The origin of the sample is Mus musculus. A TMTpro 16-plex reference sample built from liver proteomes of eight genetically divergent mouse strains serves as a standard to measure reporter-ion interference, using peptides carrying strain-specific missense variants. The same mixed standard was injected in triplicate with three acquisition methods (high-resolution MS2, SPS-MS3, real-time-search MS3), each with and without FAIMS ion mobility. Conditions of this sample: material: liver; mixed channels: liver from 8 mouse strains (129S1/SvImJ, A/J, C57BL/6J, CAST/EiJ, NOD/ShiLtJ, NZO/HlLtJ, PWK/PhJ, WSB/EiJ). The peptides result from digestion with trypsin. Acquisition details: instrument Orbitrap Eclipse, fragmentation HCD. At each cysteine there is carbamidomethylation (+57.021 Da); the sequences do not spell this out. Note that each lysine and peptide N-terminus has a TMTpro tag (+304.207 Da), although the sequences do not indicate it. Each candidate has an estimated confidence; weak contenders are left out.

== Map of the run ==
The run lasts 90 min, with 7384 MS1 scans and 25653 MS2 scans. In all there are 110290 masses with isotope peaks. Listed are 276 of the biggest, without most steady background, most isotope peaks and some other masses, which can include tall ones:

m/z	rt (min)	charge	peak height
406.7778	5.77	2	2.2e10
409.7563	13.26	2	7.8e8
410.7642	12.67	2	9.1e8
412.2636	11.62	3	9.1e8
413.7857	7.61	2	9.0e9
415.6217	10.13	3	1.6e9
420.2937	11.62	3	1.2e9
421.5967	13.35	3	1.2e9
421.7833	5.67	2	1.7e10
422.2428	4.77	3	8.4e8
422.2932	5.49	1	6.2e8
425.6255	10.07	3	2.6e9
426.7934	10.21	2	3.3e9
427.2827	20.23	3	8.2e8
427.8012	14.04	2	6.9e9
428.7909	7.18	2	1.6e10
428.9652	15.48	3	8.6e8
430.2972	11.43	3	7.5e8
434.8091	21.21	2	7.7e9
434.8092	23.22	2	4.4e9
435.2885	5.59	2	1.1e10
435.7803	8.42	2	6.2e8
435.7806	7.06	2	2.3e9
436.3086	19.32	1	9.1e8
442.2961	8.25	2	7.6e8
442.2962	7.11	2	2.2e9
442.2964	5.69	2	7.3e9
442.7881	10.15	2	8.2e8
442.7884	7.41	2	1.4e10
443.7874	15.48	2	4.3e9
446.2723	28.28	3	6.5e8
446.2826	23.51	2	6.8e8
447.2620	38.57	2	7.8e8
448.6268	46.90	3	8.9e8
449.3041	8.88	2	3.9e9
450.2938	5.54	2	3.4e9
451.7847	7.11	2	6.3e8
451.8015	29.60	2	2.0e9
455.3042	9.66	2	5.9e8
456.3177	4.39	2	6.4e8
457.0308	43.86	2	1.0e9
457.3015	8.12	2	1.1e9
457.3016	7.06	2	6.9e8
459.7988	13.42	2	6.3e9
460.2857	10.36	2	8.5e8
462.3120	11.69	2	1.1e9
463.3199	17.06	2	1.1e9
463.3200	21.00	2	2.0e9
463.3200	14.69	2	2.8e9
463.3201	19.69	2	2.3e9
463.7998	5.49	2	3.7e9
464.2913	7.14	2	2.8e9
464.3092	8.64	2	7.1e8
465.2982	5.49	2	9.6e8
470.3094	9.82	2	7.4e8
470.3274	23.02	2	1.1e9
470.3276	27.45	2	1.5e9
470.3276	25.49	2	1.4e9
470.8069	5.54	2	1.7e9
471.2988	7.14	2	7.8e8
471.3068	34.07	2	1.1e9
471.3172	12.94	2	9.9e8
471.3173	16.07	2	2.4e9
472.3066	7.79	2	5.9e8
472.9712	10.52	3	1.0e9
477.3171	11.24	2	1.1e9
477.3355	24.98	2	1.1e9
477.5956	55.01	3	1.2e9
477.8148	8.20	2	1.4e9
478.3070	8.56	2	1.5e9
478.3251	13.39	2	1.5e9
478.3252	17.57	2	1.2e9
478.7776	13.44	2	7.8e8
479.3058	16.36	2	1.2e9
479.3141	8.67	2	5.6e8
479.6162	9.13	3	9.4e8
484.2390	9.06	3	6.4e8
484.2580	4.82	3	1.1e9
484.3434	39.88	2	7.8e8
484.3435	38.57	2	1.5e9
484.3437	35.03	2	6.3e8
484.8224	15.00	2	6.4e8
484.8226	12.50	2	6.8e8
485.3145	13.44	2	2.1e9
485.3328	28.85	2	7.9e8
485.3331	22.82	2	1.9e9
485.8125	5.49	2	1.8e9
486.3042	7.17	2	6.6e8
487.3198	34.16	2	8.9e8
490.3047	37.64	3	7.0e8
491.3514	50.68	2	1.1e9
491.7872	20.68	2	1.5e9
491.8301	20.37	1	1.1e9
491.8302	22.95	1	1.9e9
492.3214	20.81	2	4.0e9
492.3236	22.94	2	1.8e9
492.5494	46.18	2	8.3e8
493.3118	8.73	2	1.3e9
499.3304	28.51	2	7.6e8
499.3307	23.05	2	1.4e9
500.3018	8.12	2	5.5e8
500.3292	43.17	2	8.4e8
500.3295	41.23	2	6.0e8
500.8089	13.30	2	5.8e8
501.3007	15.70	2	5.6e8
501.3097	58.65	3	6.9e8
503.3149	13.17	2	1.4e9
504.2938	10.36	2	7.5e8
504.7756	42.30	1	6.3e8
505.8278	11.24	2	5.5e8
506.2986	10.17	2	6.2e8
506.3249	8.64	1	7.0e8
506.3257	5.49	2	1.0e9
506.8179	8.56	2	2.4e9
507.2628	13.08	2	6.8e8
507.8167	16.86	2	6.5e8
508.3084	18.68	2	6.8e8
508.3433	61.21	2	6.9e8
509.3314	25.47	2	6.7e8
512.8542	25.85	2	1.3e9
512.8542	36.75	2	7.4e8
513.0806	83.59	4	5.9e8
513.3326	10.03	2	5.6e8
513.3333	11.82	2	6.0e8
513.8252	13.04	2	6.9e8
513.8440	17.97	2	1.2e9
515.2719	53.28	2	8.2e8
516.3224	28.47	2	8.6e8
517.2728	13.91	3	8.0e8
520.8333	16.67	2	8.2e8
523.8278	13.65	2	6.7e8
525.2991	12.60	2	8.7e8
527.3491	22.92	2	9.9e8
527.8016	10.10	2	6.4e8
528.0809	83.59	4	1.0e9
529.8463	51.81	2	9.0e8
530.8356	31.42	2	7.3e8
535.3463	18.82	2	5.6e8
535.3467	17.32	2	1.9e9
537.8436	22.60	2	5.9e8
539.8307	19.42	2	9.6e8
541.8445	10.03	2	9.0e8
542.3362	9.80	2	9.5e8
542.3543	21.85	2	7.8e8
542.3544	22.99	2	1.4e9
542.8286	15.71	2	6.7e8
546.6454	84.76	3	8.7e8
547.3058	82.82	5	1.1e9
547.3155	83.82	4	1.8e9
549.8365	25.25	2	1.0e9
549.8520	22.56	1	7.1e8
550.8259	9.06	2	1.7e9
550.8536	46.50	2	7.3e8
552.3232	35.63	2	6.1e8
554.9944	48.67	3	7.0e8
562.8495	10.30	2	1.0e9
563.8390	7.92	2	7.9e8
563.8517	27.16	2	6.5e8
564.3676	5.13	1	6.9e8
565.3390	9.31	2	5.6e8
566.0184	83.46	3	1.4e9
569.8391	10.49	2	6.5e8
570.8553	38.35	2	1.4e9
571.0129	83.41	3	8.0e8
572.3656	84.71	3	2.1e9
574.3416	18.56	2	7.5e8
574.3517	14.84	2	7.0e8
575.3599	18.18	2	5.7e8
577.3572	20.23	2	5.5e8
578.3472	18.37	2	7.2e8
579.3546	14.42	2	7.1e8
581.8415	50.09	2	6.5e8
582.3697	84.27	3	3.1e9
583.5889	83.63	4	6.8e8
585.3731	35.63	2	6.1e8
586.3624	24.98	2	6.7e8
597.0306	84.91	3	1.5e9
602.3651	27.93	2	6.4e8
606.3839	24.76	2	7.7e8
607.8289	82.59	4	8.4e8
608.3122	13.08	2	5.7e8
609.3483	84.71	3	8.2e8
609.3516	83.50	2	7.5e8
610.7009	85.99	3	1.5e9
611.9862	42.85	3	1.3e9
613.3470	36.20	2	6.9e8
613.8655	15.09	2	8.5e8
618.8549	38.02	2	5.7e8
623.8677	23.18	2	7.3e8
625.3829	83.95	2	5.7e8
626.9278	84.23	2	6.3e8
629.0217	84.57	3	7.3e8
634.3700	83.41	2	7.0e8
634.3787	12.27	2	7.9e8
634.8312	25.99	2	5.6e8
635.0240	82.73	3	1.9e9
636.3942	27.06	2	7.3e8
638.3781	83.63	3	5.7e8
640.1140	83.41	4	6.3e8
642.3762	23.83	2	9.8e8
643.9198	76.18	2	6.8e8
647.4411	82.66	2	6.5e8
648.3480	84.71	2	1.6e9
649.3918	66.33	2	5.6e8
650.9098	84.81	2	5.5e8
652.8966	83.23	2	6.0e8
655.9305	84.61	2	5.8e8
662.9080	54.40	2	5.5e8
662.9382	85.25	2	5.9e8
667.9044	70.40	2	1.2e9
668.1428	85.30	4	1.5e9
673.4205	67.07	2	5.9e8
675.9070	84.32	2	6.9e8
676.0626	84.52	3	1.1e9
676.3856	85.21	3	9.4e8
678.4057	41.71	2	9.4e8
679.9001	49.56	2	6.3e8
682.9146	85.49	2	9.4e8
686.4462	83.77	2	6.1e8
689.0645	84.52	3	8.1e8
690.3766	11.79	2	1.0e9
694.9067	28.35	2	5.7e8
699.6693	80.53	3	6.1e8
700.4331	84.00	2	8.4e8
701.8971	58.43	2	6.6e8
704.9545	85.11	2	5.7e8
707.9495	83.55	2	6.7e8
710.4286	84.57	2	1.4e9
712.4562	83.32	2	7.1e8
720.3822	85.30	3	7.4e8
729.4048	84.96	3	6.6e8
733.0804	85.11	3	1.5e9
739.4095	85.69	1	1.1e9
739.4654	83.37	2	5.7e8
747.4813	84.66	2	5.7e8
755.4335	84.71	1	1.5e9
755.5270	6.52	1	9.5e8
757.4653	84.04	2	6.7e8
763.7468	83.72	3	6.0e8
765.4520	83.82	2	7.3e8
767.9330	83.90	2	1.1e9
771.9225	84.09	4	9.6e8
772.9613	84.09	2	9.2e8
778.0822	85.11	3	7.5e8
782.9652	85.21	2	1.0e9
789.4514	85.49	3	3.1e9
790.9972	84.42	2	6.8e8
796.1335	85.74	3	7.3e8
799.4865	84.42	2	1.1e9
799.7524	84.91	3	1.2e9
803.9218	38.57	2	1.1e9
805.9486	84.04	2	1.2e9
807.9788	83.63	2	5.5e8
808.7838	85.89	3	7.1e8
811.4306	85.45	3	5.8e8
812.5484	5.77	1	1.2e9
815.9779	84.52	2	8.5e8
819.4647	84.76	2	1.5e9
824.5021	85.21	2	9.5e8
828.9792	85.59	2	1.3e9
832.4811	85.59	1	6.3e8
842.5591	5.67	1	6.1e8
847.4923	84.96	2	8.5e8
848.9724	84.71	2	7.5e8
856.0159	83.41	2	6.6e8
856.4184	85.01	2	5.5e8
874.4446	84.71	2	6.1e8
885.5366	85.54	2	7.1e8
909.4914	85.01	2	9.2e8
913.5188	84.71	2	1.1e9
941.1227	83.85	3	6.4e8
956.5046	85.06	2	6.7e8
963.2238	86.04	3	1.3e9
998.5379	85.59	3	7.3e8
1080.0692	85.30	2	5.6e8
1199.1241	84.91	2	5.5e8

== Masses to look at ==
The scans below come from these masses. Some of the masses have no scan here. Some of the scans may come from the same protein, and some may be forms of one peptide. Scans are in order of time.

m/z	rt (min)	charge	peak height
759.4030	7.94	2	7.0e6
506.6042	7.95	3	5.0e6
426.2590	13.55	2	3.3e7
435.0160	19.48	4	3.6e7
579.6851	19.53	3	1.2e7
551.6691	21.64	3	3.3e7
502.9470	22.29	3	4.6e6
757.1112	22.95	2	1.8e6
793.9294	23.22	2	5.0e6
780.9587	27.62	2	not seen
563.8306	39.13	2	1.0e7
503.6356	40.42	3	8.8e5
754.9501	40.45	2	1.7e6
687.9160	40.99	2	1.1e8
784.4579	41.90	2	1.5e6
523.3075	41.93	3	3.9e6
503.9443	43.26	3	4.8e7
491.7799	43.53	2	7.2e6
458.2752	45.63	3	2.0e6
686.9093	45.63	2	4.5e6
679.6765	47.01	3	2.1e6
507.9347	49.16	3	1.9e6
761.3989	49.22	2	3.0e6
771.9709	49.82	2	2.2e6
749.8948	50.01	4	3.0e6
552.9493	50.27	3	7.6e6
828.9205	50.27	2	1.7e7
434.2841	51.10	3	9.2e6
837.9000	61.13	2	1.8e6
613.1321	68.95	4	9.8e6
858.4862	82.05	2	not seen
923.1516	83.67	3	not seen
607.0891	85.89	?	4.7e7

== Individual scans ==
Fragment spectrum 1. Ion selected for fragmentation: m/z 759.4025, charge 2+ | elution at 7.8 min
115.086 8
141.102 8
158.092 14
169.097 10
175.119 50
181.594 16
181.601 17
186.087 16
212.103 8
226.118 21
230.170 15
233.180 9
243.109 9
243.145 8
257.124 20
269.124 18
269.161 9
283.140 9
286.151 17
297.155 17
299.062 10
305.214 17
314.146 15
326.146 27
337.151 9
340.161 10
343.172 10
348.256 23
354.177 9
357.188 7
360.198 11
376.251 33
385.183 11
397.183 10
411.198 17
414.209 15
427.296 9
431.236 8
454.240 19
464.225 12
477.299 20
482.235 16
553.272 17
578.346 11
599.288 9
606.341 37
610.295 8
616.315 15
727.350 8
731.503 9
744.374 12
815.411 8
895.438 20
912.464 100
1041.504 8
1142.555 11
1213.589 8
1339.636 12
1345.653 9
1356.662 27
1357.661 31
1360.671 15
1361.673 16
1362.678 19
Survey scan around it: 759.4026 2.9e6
Assigned peaks: 175.119 is y1 +R | 360.198 is y3 +GQ | 431.236 is y4 +A | 616.315 is y7 +GGA | 744.374 is y9 +GA | 815.411 is y10 +A | 912.464 is y11 +P | 1041.504 is y12 +E | 1142.555 is y13 +T | 376.251 is b1 +A | 477.299 is b2 +T | 606.341 is b3 +E | 158.092 is y1-NH3 | 286.151 is y2-NH3 | 343.172 is y3-NH3 | 414.209 is y4-NH3 | 599.288 is y7-NH3 | 727.350 is y9-NH3 | 895.438 is y11-NH3 | 348.256 is a1 | 578.346 is a3 | 141.102 is internal-PA-CO | 169.097 is internal-PA | 186.087 is internal-GQ | 226.118 is internal-PAG | 243.109 is internal-GAGG | 257.124 is internal-AGQ | 297.155 is internal-PAGA | 354.177 is internal-PAGAG | 411.198 is internal-PAGAGG | 305.214 is cleaved tag
Best match: ATEPAGAGGAAGQR (prob. 0.99)

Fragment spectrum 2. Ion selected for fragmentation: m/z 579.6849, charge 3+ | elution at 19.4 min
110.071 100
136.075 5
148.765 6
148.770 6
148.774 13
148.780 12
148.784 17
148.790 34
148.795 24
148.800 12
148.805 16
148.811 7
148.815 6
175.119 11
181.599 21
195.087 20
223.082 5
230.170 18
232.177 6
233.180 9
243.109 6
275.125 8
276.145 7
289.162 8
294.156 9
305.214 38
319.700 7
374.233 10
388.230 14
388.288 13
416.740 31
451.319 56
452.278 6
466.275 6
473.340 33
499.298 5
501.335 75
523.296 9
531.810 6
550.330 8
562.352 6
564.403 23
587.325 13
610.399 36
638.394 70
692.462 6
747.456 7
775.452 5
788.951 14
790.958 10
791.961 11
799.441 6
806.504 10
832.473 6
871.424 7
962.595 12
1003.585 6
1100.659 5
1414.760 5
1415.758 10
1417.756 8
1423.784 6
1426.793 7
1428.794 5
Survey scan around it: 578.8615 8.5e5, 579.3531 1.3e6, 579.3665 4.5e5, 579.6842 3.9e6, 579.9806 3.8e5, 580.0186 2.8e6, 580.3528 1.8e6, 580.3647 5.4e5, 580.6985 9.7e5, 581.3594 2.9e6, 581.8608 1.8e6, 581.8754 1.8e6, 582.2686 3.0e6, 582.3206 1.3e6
Assigned peaks: 451.319 is y1 +K | 564.403 is y2 +L | 692.462 is y3 +Q | 806.504 is y4 +N | 962.595 is y6 +GV | 550.330 is y7^2 +H | 501.335 is b2 +PV | 638.394 is b3 +H | 319.700 is b3^2 | 775.452 is b4 +H | 388.230 is b4^2 | 832.473 is b5 +G | 416.740 is b5^2 | 466.275 is b6^2 +V | 523.296 is b7^2 +N | 587.325 is b8^2 +Q | 473.340 is a2 | 610.399 is a3 | 747.456 is a4 | 195.087 is internal-HG | 243.109 is internal-NQ | 275.125 is internal-HH | 294.156 is internal-HGV | 110.071 is imm(H) | 305.214 is cleaved tag
Best match: PVHHGVNQLK (prob. 0.99)

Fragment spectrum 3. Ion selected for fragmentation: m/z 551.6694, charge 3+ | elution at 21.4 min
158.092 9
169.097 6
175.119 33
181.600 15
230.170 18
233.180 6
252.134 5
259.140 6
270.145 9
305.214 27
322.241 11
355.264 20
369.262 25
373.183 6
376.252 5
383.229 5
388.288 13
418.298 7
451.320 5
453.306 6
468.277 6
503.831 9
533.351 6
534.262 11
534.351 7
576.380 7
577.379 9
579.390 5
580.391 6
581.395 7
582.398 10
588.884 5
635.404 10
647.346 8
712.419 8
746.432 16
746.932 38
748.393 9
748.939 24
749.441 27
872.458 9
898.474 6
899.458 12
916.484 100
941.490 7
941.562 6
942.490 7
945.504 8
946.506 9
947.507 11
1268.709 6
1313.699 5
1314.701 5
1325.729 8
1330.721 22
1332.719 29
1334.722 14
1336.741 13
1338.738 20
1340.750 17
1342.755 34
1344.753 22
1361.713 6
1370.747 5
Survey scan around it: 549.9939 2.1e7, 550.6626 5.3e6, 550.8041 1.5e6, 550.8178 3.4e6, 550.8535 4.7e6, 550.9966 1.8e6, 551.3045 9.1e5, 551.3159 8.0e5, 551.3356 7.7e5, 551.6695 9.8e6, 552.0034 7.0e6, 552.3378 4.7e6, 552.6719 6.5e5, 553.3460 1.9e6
Assigned peaks: 175.119 is y1 +R | 534.262 is y5 | 647.346 is y6 +L | 748.393 is y7 +T | 916.484 is y9 +PA | 369.262 is b1^2 +K | 453.306 is b3^2 +PA | 503.831 is b4^2 +T | 588.884 is b6^2 +LG | 158.092 is y1-NH3 | 259.140 is y2-NH3 | 373.183 is y3-NH3 | 898.474 is y9-H2O | 899.458 is y9-NH3 | 252.134 is internal-PAT-H2O | 270.145 is internal-PAT | 383.229 is internal-PATL | 305.214 is cleaved tag
Best match: KPATLGSNTR (prob. 0.99)

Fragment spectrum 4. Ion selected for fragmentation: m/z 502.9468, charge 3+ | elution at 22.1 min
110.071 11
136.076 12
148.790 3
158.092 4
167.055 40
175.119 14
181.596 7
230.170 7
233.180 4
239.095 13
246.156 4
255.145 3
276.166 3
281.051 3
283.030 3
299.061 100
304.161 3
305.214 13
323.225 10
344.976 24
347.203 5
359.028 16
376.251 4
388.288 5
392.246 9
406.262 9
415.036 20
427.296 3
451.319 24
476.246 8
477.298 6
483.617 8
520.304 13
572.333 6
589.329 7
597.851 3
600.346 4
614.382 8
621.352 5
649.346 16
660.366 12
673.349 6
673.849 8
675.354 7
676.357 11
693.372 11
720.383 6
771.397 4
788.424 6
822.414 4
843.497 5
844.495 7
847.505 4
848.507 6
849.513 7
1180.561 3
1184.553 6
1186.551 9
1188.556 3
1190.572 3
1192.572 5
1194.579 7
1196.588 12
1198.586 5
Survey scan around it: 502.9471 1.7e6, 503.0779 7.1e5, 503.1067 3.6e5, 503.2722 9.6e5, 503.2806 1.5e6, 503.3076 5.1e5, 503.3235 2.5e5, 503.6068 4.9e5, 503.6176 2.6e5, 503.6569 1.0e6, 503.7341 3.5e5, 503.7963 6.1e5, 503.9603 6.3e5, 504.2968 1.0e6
Assigned peaks: 451.319 is y1 +K | 614.382 is y2 +Y | 406.262 is b1 +T | 477.298 is b2 +A | 693.372 is b4 +TD | 822.414 is b5 +E | 136.076 is imm(Y) | 305.214 is cleaved tag
Best match: TATDEAYK (prob. 0.90)

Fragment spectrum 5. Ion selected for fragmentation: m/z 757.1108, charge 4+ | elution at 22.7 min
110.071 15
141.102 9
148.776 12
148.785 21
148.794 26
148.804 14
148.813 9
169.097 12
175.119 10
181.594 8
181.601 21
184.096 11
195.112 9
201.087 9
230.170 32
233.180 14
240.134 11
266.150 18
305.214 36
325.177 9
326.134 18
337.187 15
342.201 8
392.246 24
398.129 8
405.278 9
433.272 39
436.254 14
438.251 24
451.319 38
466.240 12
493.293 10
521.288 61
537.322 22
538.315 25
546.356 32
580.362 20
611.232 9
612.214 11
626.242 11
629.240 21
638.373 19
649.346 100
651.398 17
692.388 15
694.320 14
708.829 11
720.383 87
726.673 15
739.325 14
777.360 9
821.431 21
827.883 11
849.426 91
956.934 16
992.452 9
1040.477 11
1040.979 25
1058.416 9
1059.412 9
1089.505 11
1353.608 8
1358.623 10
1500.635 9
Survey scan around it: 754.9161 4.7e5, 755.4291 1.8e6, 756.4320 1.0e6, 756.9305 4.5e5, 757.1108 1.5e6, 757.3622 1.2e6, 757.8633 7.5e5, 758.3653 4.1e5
Assigned peaks: 451.319 is y1 +K | 580.362 is y2 +E | 651.398 is y3 +A | 708.829 is y10^2 | 777.360 is y11^2 +H | 827.883 is y12^2 +T | 1040.477 is y17^2 | 392.246 is b1 +S | 521.288 is b2 +E | 649.346 is b3 +Q | 720.383 is b4 +A | 849.426 is b5 +E | 493.293 is a2 | 692.388 is a4 | 821.431 is a5 | 240.134 is internal-PAA | 266.150 is internal-PPA | 337.187 is internal-PPAA | 110.071 is imm(H) | 305.214 is cleaved tag | 1040.979 is y17^2 iso1
Best match: SEQAEPPAAADTHEAGDQNEAEK with a sodium ion in place of a proton (+21.982 Da); the site is not settled (prob. 0.90)

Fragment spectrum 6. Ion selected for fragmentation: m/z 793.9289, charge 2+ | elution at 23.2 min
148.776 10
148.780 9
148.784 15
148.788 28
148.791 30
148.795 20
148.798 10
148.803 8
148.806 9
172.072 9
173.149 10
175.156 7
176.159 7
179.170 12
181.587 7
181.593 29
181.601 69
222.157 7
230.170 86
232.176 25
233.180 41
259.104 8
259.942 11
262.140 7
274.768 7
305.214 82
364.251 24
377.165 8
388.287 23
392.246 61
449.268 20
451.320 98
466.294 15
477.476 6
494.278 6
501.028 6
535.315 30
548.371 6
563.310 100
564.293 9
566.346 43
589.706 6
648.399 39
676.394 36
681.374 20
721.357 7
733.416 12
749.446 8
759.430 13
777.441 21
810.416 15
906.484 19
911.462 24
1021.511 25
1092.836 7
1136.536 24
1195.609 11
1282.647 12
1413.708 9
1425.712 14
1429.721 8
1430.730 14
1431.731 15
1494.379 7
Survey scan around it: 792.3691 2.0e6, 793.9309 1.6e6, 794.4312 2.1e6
Assigned peaks: 451.320 is y1 +K | 566.346 is y2 +D | 681.374 is y3 +D | 810.416 is y4 +E | 911.462 is y5 +T | 1195.609 is y8 +GNL | 392.246 is b1 +S | 449.268 is b2 +G | 563.310 is b3 +N | 676.394 is b4 +L | 777.441 is b5 +T | 906.484 is b6 +E | 1021.511 is b7 +D | 1136.536 is b8 +D | 759.430 is b5-H2O | 364.251 is a1 | 535.315 is a3 | 648.399 is a4 | 749.446 is a5 | 172.072 is internal-GN | 305.214 is cleaved tag
Best match: SGNLTEDDK (prob. 0.99)

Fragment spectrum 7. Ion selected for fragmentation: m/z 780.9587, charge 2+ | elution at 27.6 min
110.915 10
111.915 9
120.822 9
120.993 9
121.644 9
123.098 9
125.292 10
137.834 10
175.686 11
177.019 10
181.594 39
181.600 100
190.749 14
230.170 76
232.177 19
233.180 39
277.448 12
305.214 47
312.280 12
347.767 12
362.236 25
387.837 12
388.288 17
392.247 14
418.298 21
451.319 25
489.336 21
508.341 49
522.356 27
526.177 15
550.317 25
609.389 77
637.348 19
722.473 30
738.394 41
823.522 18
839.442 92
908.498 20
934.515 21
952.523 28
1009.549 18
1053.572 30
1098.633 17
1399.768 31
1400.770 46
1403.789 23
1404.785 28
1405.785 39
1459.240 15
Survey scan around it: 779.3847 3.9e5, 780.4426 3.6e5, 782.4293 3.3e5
Assigned peaks: 451.319 is y1 +K | 508.341 is y2 +G | 609.389 is y3 +T | 722.473 is y4 +I | 823.522 is y5 +T | 1098.633 is y8 +SST | 362.236 is b1 +G | 550.317 is b3 +TS | 637.348 is b4 +S | 738.394 is b5 +T | 839.442 is b6 +T | 952.523 is b7 +I | 1053.572 is b8 +T | 934.515 is b7-H2O | 305.214 is cleaved tag
Best match: GTSSTTITGK (prob. 0.99)

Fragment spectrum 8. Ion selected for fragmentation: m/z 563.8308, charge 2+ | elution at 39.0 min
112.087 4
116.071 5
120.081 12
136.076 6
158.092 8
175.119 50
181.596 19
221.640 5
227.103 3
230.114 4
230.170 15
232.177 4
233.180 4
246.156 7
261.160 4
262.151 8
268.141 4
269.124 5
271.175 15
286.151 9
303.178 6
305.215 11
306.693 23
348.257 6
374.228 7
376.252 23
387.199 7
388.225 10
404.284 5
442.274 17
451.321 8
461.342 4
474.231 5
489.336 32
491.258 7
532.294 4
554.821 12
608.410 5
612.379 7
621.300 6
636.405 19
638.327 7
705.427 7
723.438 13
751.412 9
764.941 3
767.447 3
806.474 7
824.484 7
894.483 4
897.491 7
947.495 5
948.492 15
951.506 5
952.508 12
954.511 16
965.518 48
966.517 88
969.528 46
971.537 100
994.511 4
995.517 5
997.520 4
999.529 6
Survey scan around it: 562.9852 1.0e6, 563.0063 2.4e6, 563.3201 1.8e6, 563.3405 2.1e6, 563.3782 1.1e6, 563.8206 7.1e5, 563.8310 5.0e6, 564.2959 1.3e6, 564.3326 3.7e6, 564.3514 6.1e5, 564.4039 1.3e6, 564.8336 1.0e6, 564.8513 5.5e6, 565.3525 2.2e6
Assigned peaks: 175.119 is y1 +R | 303.178 is y2 +Q | 491.258 is y4 +ST | 638.327 is y5 +F | 751.412 is y6 +I | 376.252 is b1 +A | 489.336 is b2 +I | 636.405 is b3 +F | 723.438 is b4 +S | 824.484 is b5 +T | 158.092 is y1-NH3 | 286.151 is y2-NH3 | 387.199 is y3-NH3 | 474.231 is y4-NH3 | 621.300 is y5-NH3 | 705.427 is b4-H2O | 806.474 is b5-H2O | 348.257 is a1 | 461.342 is a2 | 608.410 is a3 | 554.821 is prec-H2O^2 | 112.087 is imm(R-NH3) | 120.081 is imm(F) | 305.215 is cleaved tag
Best match: AIFSTQR (prob. 0.99)

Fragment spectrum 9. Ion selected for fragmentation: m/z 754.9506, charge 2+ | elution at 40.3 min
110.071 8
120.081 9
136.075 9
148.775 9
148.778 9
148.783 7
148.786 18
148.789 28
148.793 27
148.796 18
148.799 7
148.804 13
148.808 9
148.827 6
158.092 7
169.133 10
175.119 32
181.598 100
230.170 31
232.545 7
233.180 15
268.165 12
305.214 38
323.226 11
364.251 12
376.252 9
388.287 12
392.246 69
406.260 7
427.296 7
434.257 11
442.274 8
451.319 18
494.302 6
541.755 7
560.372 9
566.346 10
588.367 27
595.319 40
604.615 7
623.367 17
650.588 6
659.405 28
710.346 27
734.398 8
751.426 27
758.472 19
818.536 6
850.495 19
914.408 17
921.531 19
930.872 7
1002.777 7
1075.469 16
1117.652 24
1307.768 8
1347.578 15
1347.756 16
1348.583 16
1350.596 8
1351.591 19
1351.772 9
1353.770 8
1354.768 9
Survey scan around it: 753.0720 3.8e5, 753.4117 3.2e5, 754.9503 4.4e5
Assigned peaks: 451.319 is y1 +K | 566.346 is y2 +S[+27.9949] | 623.367 is y3 +G | 751.426 is y4 +Q | 850.495 is y5 +V | 921.531 is y6 +A | 1117.652 is y8 +PV | 392.246 is b1 +S | 588.367 is b3 +PV | 659.405 is b4 +A | 758.472 is b5 +V | 734.398 is y4-NH3 | 364.251 is a1 | 560.372 is a3 | 268.165 is internal-PVA | 305.214 is cleaved tag
Best match: SPVAVQGS[+27.9949]K (prob. 0.90)

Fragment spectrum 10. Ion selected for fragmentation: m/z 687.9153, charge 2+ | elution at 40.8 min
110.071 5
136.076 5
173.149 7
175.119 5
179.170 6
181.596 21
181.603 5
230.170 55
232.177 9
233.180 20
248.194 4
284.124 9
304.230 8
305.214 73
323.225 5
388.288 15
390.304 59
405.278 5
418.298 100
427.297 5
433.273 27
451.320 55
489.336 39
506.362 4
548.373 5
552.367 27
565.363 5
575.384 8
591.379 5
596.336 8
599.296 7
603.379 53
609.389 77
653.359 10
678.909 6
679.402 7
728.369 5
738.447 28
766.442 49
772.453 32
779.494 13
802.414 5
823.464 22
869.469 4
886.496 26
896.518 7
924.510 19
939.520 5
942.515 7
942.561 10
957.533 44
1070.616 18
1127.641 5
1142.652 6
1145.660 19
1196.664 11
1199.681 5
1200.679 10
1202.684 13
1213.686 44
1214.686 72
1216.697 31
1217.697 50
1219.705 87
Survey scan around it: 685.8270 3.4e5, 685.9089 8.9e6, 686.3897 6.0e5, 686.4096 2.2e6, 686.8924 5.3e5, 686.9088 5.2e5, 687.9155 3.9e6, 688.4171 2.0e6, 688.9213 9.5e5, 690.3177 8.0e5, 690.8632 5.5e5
Assigned peaks: 451.320 is y1 +K | 552.367 is y2 +T | 609.389 is y3 +G | 779.494 is y5 +GL | 942.561 is y6 +Y | 433.273 is b1 +Q | 596.336 is b2 +Y | 653.359 is b3 +G | 766.442 is b4 +L | 823.464 is b5 +G | 924.510 is b6 +T | 591.379 is y3-H2O | 405.278 is a1 | 738.447 is a4 | 896.518 is a6 | 678.909 is prec-H2O^2 | 679.402 is prec-NH3^2 | 136.076 is imm(Y) | 305.214 is cleaved tag
Best match: QYGLGTK (prob. 0.99)

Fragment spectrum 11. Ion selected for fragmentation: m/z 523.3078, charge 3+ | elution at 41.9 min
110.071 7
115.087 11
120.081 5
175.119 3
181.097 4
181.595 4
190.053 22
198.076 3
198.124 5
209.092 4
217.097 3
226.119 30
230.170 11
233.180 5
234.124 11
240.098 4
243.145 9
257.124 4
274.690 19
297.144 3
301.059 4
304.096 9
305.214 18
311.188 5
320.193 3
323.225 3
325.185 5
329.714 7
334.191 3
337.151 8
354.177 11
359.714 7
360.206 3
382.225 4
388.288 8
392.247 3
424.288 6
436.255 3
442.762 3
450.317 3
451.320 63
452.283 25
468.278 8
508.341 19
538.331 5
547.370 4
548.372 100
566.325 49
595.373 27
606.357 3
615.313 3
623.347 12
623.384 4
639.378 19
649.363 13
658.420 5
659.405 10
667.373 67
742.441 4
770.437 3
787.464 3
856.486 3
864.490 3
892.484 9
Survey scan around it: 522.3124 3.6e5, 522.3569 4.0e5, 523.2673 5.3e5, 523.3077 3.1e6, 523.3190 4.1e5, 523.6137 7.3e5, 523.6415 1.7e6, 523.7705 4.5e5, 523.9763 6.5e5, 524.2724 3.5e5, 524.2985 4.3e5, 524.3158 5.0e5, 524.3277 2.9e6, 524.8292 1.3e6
Assigned peaks: 451.320 is y1 +K | 548.372 is y2 +P | 274.690 is y2^2 | 452.283 is b1 +F | 566.325 is b2 +N | 667.373 is b3 +T | 892.484 is b5 +PQ | 658.420 is y3-H2O | 659.405 is y3-NH3 | 787.464 is y4-NH3 | 442.762 is y5-NH3^2 | 649.363 is b3-H2O | 424.288 is a1 | 538.331 is a2 | 639.378 is a3 | 864.490 is a5 | 198.124 is internal-PQ-CO | 226.119 is internal-PQ | 257.124 is internal-QQ | 354.177 is internal-PQQ | 120.081 is imm(F) | 305.214 is cleaved tag
Best match: FNTPQQPK (prob. 0.99)

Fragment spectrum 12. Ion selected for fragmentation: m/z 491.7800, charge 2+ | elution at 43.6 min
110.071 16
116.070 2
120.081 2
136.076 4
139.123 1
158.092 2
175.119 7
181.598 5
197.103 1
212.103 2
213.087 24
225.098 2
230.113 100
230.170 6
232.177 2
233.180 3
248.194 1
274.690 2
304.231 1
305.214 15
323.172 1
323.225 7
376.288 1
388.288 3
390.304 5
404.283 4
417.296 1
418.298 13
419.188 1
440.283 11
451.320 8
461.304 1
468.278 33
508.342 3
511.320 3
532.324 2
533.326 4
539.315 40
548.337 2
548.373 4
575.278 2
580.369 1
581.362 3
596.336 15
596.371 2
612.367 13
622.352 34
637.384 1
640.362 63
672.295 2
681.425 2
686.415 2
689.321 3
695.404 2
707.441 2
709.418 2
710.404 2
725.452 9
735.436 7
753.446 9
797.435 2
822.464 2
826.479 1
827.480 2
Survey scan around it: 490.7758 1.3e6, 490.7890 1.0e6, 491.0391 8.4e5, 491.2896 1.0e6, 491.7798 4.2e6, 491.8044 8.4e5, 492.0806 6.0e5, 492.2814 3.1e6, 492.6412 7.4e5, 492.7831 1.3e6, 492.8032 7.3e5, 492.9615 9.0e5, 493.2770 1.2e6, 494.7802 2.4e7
Assigned peaks: none made
Best match: no confident match

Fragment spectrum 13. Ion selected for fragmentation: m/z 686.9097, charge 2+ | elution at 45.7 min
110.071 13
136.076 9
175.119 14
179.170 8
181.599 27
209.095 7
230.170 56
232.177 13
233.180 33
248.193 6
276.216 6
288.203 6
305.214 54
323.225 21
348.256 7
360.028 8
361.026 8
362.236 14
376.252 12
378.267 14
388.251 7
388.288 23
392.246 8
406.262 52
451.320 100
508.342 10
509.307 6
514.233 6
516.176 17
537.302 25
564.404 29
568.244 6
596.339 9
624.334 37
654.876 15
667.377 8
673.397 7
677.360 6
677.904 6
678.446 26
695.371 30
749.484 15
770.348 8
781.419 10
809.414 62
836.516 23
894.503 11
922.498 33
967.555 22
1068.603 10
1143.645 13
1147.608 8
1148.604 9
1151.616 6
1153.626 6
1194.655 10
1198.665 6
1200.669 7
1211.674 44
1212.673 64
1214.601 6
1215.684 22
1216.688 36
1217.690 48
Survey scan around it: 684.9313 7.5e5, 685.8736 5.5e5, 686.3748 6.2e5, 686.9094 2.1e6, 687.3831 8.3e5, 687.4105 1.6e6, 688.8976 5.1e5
Assigned peaks: 451.320 is y1 +K | 564.404 is y2 +L | 678.446 is y3 +N | 749.484 is y4 +A | 836.516 is y5 +S | 967.555 is y6 +M | 406.262 is b1 +T | 537.302 is b2 +M | 624.334 is b3 +S | 695.371 is b4 +A | 809.414 is b5 +N | 922.498 is b6 +L | 677.360 is b4-H2O | 378.267 is a1 | 509.307 is a2 | 596.339 is a3 | 667.377 is a4 | 781.419 is a5 | 894.503 is a6 | 677.904 is prec-H2O^2 | 305.214 is cleaved tag
Best match: TMSANLK (prob. 0.99)

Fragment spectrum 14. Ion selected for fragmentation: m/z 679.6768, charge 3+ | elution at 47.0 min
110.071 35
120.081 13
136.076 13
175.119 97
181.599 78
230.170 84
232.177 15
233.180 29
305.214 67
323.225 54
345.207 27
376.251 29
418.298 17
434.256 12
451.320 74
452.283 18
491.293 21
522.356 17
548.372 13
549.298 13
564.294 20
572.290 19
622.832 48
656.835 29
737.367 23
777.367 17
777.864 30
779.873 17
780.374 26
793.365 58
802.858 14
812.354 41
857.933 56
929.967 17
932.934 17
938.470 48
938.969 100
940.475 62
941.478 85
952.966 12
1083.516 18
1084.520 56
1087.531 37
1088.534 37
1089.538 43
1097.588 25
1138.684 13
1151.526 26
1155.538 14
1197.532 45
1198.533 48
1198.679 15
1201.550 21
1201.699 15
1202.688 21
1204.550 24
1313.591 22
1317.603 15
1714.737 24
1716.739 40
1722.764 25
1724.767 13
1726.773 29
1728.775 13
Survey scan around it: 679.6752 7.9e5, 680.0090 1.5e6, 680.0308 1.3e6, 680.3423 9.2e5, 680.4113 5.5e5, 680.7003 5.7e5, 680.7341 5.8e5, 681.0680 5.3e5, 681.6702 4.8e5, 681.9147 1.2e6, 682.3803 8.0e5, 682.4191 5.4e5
Assigned peaks: none made
Best match: no peptide assigned

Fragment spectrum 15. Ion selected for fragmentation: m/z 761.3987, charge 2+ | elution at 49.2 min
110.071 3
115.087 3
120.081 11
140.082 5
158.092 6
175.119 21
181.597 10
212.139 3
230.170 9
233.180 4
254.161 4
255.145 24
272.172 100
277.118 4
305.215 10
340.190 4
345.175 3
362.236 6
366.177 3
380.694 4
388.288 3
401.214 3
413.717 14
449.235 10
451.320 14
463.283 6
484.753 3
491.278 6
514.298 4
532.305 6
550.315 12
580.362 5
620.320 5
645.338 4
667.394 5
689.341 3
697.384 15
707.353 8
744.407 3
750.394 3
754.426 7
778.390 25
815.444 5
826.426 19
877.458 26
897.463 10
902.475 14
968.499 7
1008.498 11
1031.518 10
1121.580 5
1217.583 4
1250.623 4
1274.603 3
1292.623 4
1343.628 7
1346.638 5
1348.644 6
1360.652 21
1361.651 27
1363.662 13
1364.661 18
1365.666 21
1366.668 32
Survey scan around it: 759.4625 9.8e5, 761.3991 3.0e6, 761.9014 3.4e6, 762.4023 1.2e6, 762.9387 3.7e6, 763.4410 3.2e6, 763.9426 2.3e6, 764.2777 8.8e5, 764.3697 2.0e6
Assigned peaks: 175.119 is y1 +R | 272.172 is y2 +P | 401.214 is y3 +E | 514.298 is y4 +L | 645.338 is y5 +M | 744.407 is y6 +V | 815.444 is y7 +A | 902.475 is y8 +S | 1031.518 is y9 +E | 362.236 is b1 +G | 491.278 is b2 +E | 620.320 is b3 +E | 707.353 is b4 +S | 778.390 is b5 +A | 877.458 is b6 +V | 1008.498 is b7 +M | 1121.580 is b8 +L | 1250.623 is b9 +E | 158.092 is y1-NH3 | 254.161 is y2-H2O | 255.145 is y2-NH3 | 689.341 is b4-H2O | 463.283 is a2 | 750.394 is a5 | 305.215 is cleaved tag
Best match: GEESAVMLEPR (prob. 0.99)

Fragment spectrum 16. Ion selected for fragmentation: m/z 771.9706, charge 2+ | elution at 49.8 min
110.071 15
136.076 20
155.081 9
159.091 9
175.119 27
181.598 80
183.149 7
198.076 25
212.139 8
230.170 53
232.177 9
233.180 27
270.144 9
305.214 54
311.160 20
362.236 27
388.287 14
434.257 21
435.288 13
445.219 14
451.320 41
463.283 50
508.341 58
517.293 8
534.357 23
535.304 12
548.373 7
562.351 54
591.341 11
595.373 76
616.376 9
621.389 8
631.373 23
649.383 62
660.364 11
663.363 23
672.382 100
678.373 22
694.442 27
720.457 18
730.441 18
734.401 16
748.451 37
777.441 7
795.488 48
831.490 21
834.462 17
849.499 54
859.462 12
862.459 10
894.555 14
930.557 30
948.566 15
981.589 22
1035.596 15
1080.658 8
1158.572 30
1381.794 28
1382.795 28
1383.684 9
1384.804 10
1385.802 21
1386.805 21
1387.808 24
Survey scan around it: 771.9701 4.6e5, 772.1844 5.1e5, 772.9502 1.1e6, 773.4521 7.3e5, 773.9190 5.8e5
Assigned peaks: 451.320 is y1 +K | 508.341 is y2 +G | 595.373 is y3 +S | 694.442 is y4 +V | 795.488 is y5 +T | 894.555 is y6 +V | 981.589 is y7 +S | 1080.658 is y8 +V | 362.236 is b1 +G | 463.283 is b2 +T | 562.351 is b3 +V | 649.383 is b4 +S | 748.451 is b5 +V | 849.499 is b6 +T | 948.566 is b7 +V | 1035.596 is b8 +S | 631.373 is b4-H2O | 730.441 is b5-H2O | 831.490 is b6-H2O | 930.557 is b7-H2O | 435.288 is a2 | 534.357 is a3 | 621.389 is a4 | 720.457 is a5 | 305.214 is cleaved tag
Best match: GTVSVTVSGK (prob. 0.99)

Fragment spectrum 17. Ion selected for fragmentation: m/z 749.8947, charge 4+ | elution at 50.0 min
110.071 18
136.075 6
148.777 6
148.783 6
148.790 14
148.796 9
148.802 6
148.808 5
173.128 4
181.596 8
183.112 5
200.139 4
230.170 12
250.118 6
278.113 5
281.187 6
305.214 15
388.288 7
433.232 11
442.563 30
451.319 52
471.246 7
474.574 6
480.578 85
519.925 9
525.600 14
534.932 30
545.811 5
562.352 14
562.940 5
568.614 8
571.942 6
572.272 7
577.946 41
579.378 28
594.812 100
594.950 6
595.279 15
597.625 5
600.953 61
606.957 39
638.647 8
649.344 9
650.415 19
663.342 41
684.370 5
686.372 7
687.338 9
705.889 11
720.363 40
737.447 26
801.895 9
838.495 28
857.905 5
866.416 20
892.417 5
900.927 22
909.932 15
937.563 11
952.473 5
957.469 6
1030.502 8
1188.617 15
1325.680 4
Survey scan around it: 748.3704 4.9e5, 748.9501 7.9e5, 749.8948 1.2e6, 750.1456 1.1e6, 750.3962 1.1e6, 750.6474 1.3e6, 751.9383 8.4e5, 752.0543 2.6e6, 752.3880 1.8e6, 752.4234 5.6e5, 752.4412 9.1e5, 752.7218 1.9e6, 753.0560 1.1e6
Assigned peaks: 451.319 is y1 +K | 579.378 is y2 +Q | 650.415 is y3 +A | 737.447 is y4 +S | 838.495 is y5 +T | 937.563 is y6 +V | 1188.617 is b8 | 594.812 is b8^2 | 1325.680 is b9 +H | 663.342 is b9^2 | 442.563 is b9^3 | 720.363 is b10^2 +N | 480.578 is b10^3 | 801.895 is b11^2 +Y | 534.932 is b11^3 | 866.416 is b12^2 +E | 577.946 is b12^3 | 909.932 is b13^2 +S | 606.957 is b13^3 | 1030.502 is b15^2 +IQ | 687.338 is b15^3 | 562.352 is y2-NH3 | 857.905 is b12-NH3^2 | 900.927 is b13-H2O^2 | 957.469 is b14-H2O^2 | 250.118 is internal-NY-CO | 278.113 is internal-NY | 110.071 is imm(H) | 136.075 is imm(Y) | 305.214 is cleaved tag
Best match: RAPEEVSDHNYESIQVTSAQK (prob. 0.99)

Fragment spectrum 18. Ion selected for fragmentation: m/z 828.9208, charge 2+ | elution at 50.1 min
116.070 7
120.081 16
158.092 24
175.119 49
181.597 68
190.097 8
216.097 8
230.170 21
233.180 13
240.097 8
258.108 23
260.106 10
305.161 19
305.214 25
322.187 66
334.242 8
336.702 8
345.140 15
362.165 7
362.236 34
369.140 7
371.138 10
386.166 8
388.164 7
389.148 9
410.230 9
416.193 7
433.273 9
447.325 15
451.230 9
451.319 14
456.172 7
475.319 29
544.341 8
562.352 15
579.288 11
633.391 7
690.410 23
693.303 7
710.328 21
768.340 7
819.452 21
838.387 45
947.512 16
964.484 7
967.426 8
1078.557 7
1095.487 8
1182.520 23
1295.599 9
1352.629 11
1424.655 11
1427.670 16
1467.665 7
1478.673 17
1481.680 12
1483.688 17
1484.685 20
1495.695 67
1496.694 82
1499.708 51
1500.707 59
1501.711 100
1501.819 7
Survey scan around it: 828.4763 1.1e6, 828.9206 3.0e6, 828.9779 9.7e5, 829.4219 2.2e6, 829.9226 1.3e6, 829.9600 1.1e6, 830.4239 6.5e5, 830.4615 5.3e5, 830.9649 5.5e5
Assigned peaks: 175.119 is y1 +R | 322.187 is y2 +F | 451.230 is y3 +E | 579.288 is y4 +Q | 710.328 is y5 +M | 838.387 is y6 +Q | 967.426 is y7 +E | 1095.487 is y8 +Q | 1182.520 is y9 +S | 1295.599 is y10 +I | 362.236 is b1 +G | 475.319 is b2 +I | 562.352 is b3 +S | 690.410 is b4 +Q | 819.452 is b5 +E | 947.512 is b6 +Q | 1078.557 is b7 +M | 158.092 is y1-NH3 | 305.161 is y2-NH3 | 693.303 is y5-NH3 | 544.341 is b3-H2O | 334.242 is a1 | 447.325 is a2 | 345.140 is internal-SQE | 371.138 is internal-EQM-H2O | 386.166 is internal-QEQ | 388.164 is internal-QMQ | 389.148 is internal-EQM | 120.081 is imm(F) | 305.214 is cleaved tag
Best match: GISQEQMQEFR (prob. 0.99)

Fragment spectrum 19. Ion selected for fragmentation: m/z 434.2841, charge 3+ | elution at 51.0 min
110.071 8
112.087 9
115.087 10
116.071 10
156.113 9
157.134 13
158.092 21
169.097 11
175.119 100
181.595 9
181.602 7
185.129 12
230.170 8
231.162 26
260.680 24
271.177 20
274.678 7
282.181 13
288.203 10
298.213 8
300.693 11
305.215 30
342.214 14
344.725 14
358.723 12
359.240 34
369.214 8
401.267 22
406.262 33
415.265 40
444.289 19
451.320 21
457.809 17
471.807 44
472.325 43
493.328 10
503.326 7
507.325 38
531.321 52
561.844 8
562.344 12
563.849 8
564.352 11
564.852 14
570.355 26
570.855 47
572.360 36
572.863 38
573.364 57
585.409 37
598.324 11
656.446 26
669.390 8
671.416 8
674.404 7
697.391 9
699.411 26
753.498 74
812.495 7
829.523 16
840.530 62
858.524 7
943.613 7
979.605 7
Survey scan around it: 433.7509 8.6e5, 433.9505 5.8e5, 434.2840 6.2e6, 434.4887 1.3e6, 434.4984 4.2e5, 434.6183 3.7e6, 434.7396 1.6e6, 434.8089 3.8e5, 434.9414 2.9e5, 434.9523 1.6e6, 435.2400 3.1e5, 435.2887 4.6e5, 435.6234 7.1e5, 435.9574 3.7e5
Assigned peaks: 175.119 is y1 +R | 288.203 is y2 +L | 359.240 is y3 +A | 472.325 is y4 +I | 585.409 is y5 +L | 656.446 is y6 +A | 753.498 is y7 +P | 840.530 is y8 +S | 231.162 is b1^2 +R | 274.678 is b2^2 +S | 358.723 is b4^2 +PA | 829.523 is b5 +L | 415.265 is b5^2 | 471.807 is b6^2 +I | 507.325 is b7^2 +A | 158.092 is y1-NH3 | 271.177 is y2-NH3 | 342.214 is y3-NH3 | 531.321 is b2-NH3 | 699.411 is b4-NH3 | 812.495 is b5-NH3 | 406.262 is b5-H2O^2 | 157.134 is internal-AL-CO | 169.097 is internal-PA | 185.129 is internal-AL | 282.181 is internal-PAL | 298.213 is internal-ALI | 369.214 is internal-SPAL | 112.087 is imm(R-NH3) | 305.215 is cleaved tag
Best match: RSPALIALR (prob. 0.99)

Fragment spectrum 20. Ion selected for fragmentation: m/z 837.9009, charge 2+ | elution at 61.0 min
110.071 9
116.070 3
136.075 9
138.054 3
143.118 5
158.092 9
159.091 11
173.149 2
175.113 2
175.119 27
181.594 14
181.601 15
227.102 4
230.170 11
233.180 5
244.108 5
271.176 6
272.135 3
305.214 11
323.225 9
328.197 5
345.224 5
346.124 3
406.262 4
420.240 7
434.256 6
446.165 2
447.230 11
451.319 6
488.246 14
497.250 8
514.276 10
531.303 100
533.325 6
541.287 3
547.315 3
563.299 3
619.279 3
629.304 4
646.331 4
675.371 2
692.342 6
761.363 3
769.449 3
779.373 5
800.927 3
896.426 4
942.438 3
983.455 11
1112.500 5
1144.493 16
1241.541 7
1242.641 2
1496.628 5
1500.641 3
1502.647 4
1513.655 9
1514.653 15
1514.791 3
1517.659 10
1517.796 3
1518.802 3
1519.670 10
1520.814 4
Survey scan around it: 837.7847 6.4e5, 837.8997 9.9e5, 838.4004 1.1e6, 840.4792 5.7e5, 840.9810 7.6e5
Assigned peaks: 175.119 is y1 +R | 345.224 is y3 +GL | 531.303 is y4 +W | 646.331 is y5 +D | 896.426 is y7 +YS | 983.455 is y8 +S | 1112.500 is y9 +E | 1241.541 is y10 +E | 434.256 is b1 +E | 563.299 is b2 +E | 692.342 is b3 +E | 779.373 is b4 +S | 942.438 is b5 +Y | 1144.493 is b7 +SD | 158.092 is y1-NH3 | 271.176 is y2-NH3 | 328.197 is y3-NH3 | 514.276 is y4-NH3 | 629.304 is y5-NH3 | 761.363 is b4-H2O | 406.262 is a1 | 244.108 is internal-WG | 346.124 is internal-EES | 446.165 is internal-SDWG | 136.075 is imm(Y) | 159.091 is imm(W) | 305.214 is cleaved tag
Best match: EEESYSDWGLR (prob. 0.99)

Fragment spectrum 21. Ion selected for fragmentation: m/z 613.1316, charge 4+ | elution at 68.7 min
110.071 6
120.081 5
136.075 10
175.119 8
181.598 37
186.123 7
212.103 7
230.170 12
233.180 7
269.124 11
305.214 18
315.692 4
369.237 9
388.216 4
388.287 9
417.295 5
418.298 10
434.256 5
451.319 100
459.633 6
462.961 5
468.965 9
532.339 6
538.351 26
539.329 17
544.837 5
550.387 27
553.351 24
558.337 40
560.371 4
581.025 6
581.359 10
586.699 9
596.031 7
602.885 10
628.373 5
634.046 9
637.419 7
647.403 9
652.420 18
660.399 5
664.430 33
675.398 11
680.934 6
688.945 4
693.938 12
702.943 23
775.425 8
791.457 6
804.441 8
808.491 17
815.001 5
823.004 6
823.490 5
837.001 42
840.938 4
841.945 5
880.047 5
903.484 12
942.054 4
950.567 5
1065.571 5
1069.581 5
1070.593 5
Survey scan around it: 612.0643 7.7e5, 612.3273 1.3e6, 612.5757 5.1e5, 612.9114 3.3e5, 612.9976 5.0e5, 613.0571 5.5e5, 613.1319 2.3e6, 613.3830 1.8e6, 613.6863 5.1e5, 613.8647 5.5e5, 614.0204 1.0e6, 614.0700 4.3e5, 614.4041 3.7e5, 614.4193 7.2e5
Assigned peaks: 451.319 is y1 +K | 550.387 is y2 +V | 664.430 is y3 +N | 553.351 is b4^2 | 369.237 is b4^3 | 602.885 is b5^2 +V | 652.420 is b6^2 +V | 702.943 is b7^2 +T | 468.965 is b7^3 | 808.491 is b9^2 +PN | 539.329 is b9^3 | 837.001 is b10^2 +G | 558.337 is b10^3 | 596.031 is b11^3 +L | 950.567 is b12^2 +N | 634.046 is b12^3 | 647.403 is y3-NH3 | 544.837 is b4-NH3^2 | 693.938 is b7-H2O^2 | 942.054 is b12-NH3^2 | 212.103 is internal-PN | 269.124 is internal-PNG | 305.214 is cleaved tag
Best match: RKPDVVTPNGLNVK (prob. 0.99)

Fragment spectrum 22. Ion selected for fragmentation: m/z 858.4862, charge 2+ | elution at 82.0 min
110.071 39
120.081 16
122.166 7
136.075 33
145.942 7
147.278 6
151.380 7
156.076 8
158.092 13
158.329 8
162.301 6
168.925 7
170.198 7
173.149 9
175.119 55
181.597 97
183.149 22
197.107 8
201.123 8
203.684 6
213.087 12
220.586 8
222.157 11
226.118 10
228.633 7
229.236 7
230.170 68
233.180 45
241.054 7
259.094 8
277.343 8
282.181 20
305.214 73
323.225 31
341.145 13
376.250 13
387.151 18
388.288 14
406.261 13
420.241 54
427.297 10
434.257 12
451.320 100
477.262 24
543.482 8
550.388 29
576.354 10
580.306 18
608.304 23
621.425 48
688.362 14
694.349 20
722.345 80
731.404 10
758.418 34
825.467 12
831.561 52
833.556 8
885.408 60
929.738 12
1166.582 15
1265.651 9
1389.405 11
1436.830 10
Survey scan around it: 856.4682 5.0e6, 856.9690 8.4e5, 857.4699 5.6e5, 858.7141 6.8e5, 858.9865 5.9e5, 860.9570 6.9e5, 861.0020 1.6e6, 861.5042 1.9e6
Assigned peaks: 451.320 is y1 +K | 550.388 is y2 +V | 621.425 is y3 +A | 831.561 is y5 +PI | 420.241 is b1 +D | 477.262 is b2 +G | 608.304 is b3 +M | 722.345 is b4 +N | 885.408 is b5 +Y | 1166.582 is b8 +PIA | 1265.651 is b9 +V | 580.306 is a3 | 694.349 is a4 | 282.181 is internal-PIA | 136.075 is imm(Y) | 305.214 is cleaved tag
Best match: DGMNYPIAVK (prob. 0.99)

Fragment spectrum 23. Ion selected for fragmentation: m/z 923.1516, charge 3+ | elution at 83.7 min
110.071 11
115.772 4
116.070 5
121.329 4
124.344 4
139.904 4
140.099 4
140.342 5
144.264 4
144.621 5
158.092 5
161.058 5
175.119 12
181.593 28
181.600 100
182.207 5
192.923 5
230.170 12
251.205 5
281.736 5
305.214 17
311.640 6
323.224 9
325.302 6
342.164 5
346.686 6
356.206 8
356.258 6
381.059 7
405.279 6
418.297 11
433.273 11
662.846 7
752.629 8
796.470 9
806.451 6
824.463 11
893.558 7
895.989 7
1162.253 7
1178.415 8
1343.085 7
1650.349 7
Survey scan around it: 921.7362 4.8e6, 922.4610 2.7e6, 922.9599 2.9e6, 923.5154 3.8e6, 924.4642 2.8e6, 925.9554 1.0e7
Assigned peaks: none made
Best match: not identified

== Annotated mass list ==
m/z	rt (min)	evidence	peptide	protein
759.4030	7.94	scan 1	ATEPAGAGGAAGQR	Slc35a3
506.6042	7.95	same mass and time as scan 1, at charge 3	ATEPAGAGGAAGQR	Slc35a3
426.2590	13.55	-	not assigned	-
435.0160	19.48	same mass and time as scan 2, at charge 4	PVHHGVNQLK	Rpl15
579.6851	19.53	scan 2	PVHHGVNQLK	Rpl15
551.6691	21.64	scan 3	KPATLGSNTR	Ugt2a3
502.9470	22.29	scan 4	TATDEAYK	-
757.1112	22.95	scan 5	SEQAEPPAAADTHEAGDQNEAEK + a sodium ion in place of a proton (+21.982 Da) (site open)	Nherf1
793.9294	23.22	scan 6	SGNLTEDDK	Pls3
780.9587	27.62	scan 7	GTSSTTITGK	Plg
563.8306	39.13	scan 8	AIFSTQR	Gys2
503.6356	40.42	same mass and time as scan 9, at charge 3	SPVAVQGS[+27.9949]K	Ech1
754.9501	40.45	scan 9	SPVAVQGS[+27.9949]K	Ech1
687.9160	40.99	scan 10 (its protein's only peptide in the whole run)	QYGLGTK	Pex11g (rests on one peptide)
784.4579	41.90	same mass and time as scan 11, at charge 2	FNTPQQPK	Ola1
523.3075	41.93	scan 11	FNTPQQPK	Ola1
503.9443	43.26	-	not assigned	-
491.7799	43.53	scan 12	not assigned	-
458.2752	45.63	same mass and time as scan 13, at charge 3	TMSANLK	Slc35a3
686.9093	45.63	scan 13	TMSANLK	Slc35a3
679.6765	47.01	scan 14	not assigned	-
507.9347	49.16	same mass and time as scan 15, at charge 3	GEESAVMLEPR	Cpq
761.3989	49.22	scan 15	GEESAVMLEPR	Cpq
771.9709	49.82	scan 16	GTVSVTVSGK	Plg
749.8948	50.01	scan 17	RAPEEVSDHNYESIQVTSAQK	Ech1
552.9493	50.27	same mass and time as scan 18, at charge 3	GISQEQMQEFR	Actn4
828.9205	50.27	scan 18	GISQEQMQEFR	Actn4
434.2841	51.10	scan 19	RSPALIALR	Akr1c13
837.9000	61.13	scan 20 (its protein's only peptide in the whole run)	EEESYSDWGLR	Pla2g12b (rests on one peptide)
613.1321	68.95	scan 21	RKPDVVTPNGLNVK	Gys2
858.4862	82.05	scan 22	DGMNYPIAVK	L2hgdh
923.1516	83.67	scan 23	not assigned	-
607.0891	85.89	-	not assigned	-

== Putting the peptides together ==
- Scans 1 and 13: 2 peptides of Solute carrier family 35 (UDP-N-acetylglucosamine (UDP-GlcNAc) transporter), member 3 (Slc35a3, E9Q3V2). These scans cover residues 90-103 and 140-146 of its 202 residues.
- Scans 7 and 16: 2 peptides of Plasminogen (Plg, P20918). These scans cover residues 285-294 and 387-396 of its 812 residues.
- Scans 8 and 21: 2 peptides of Glycogen [starch] synthase, liver (Gys2, Q8VCB3). These scans cover residues 272-285 and 431-437 of its 704 residues.
- Scans 9 and 17: 2 peptides of Delta(3,5)-Delta(2,4)-dienoyl-CoA isomerase, mitochondrial (Ech1, O35459). These scans cover residues 44-64 and 267-275 of its 327 residues.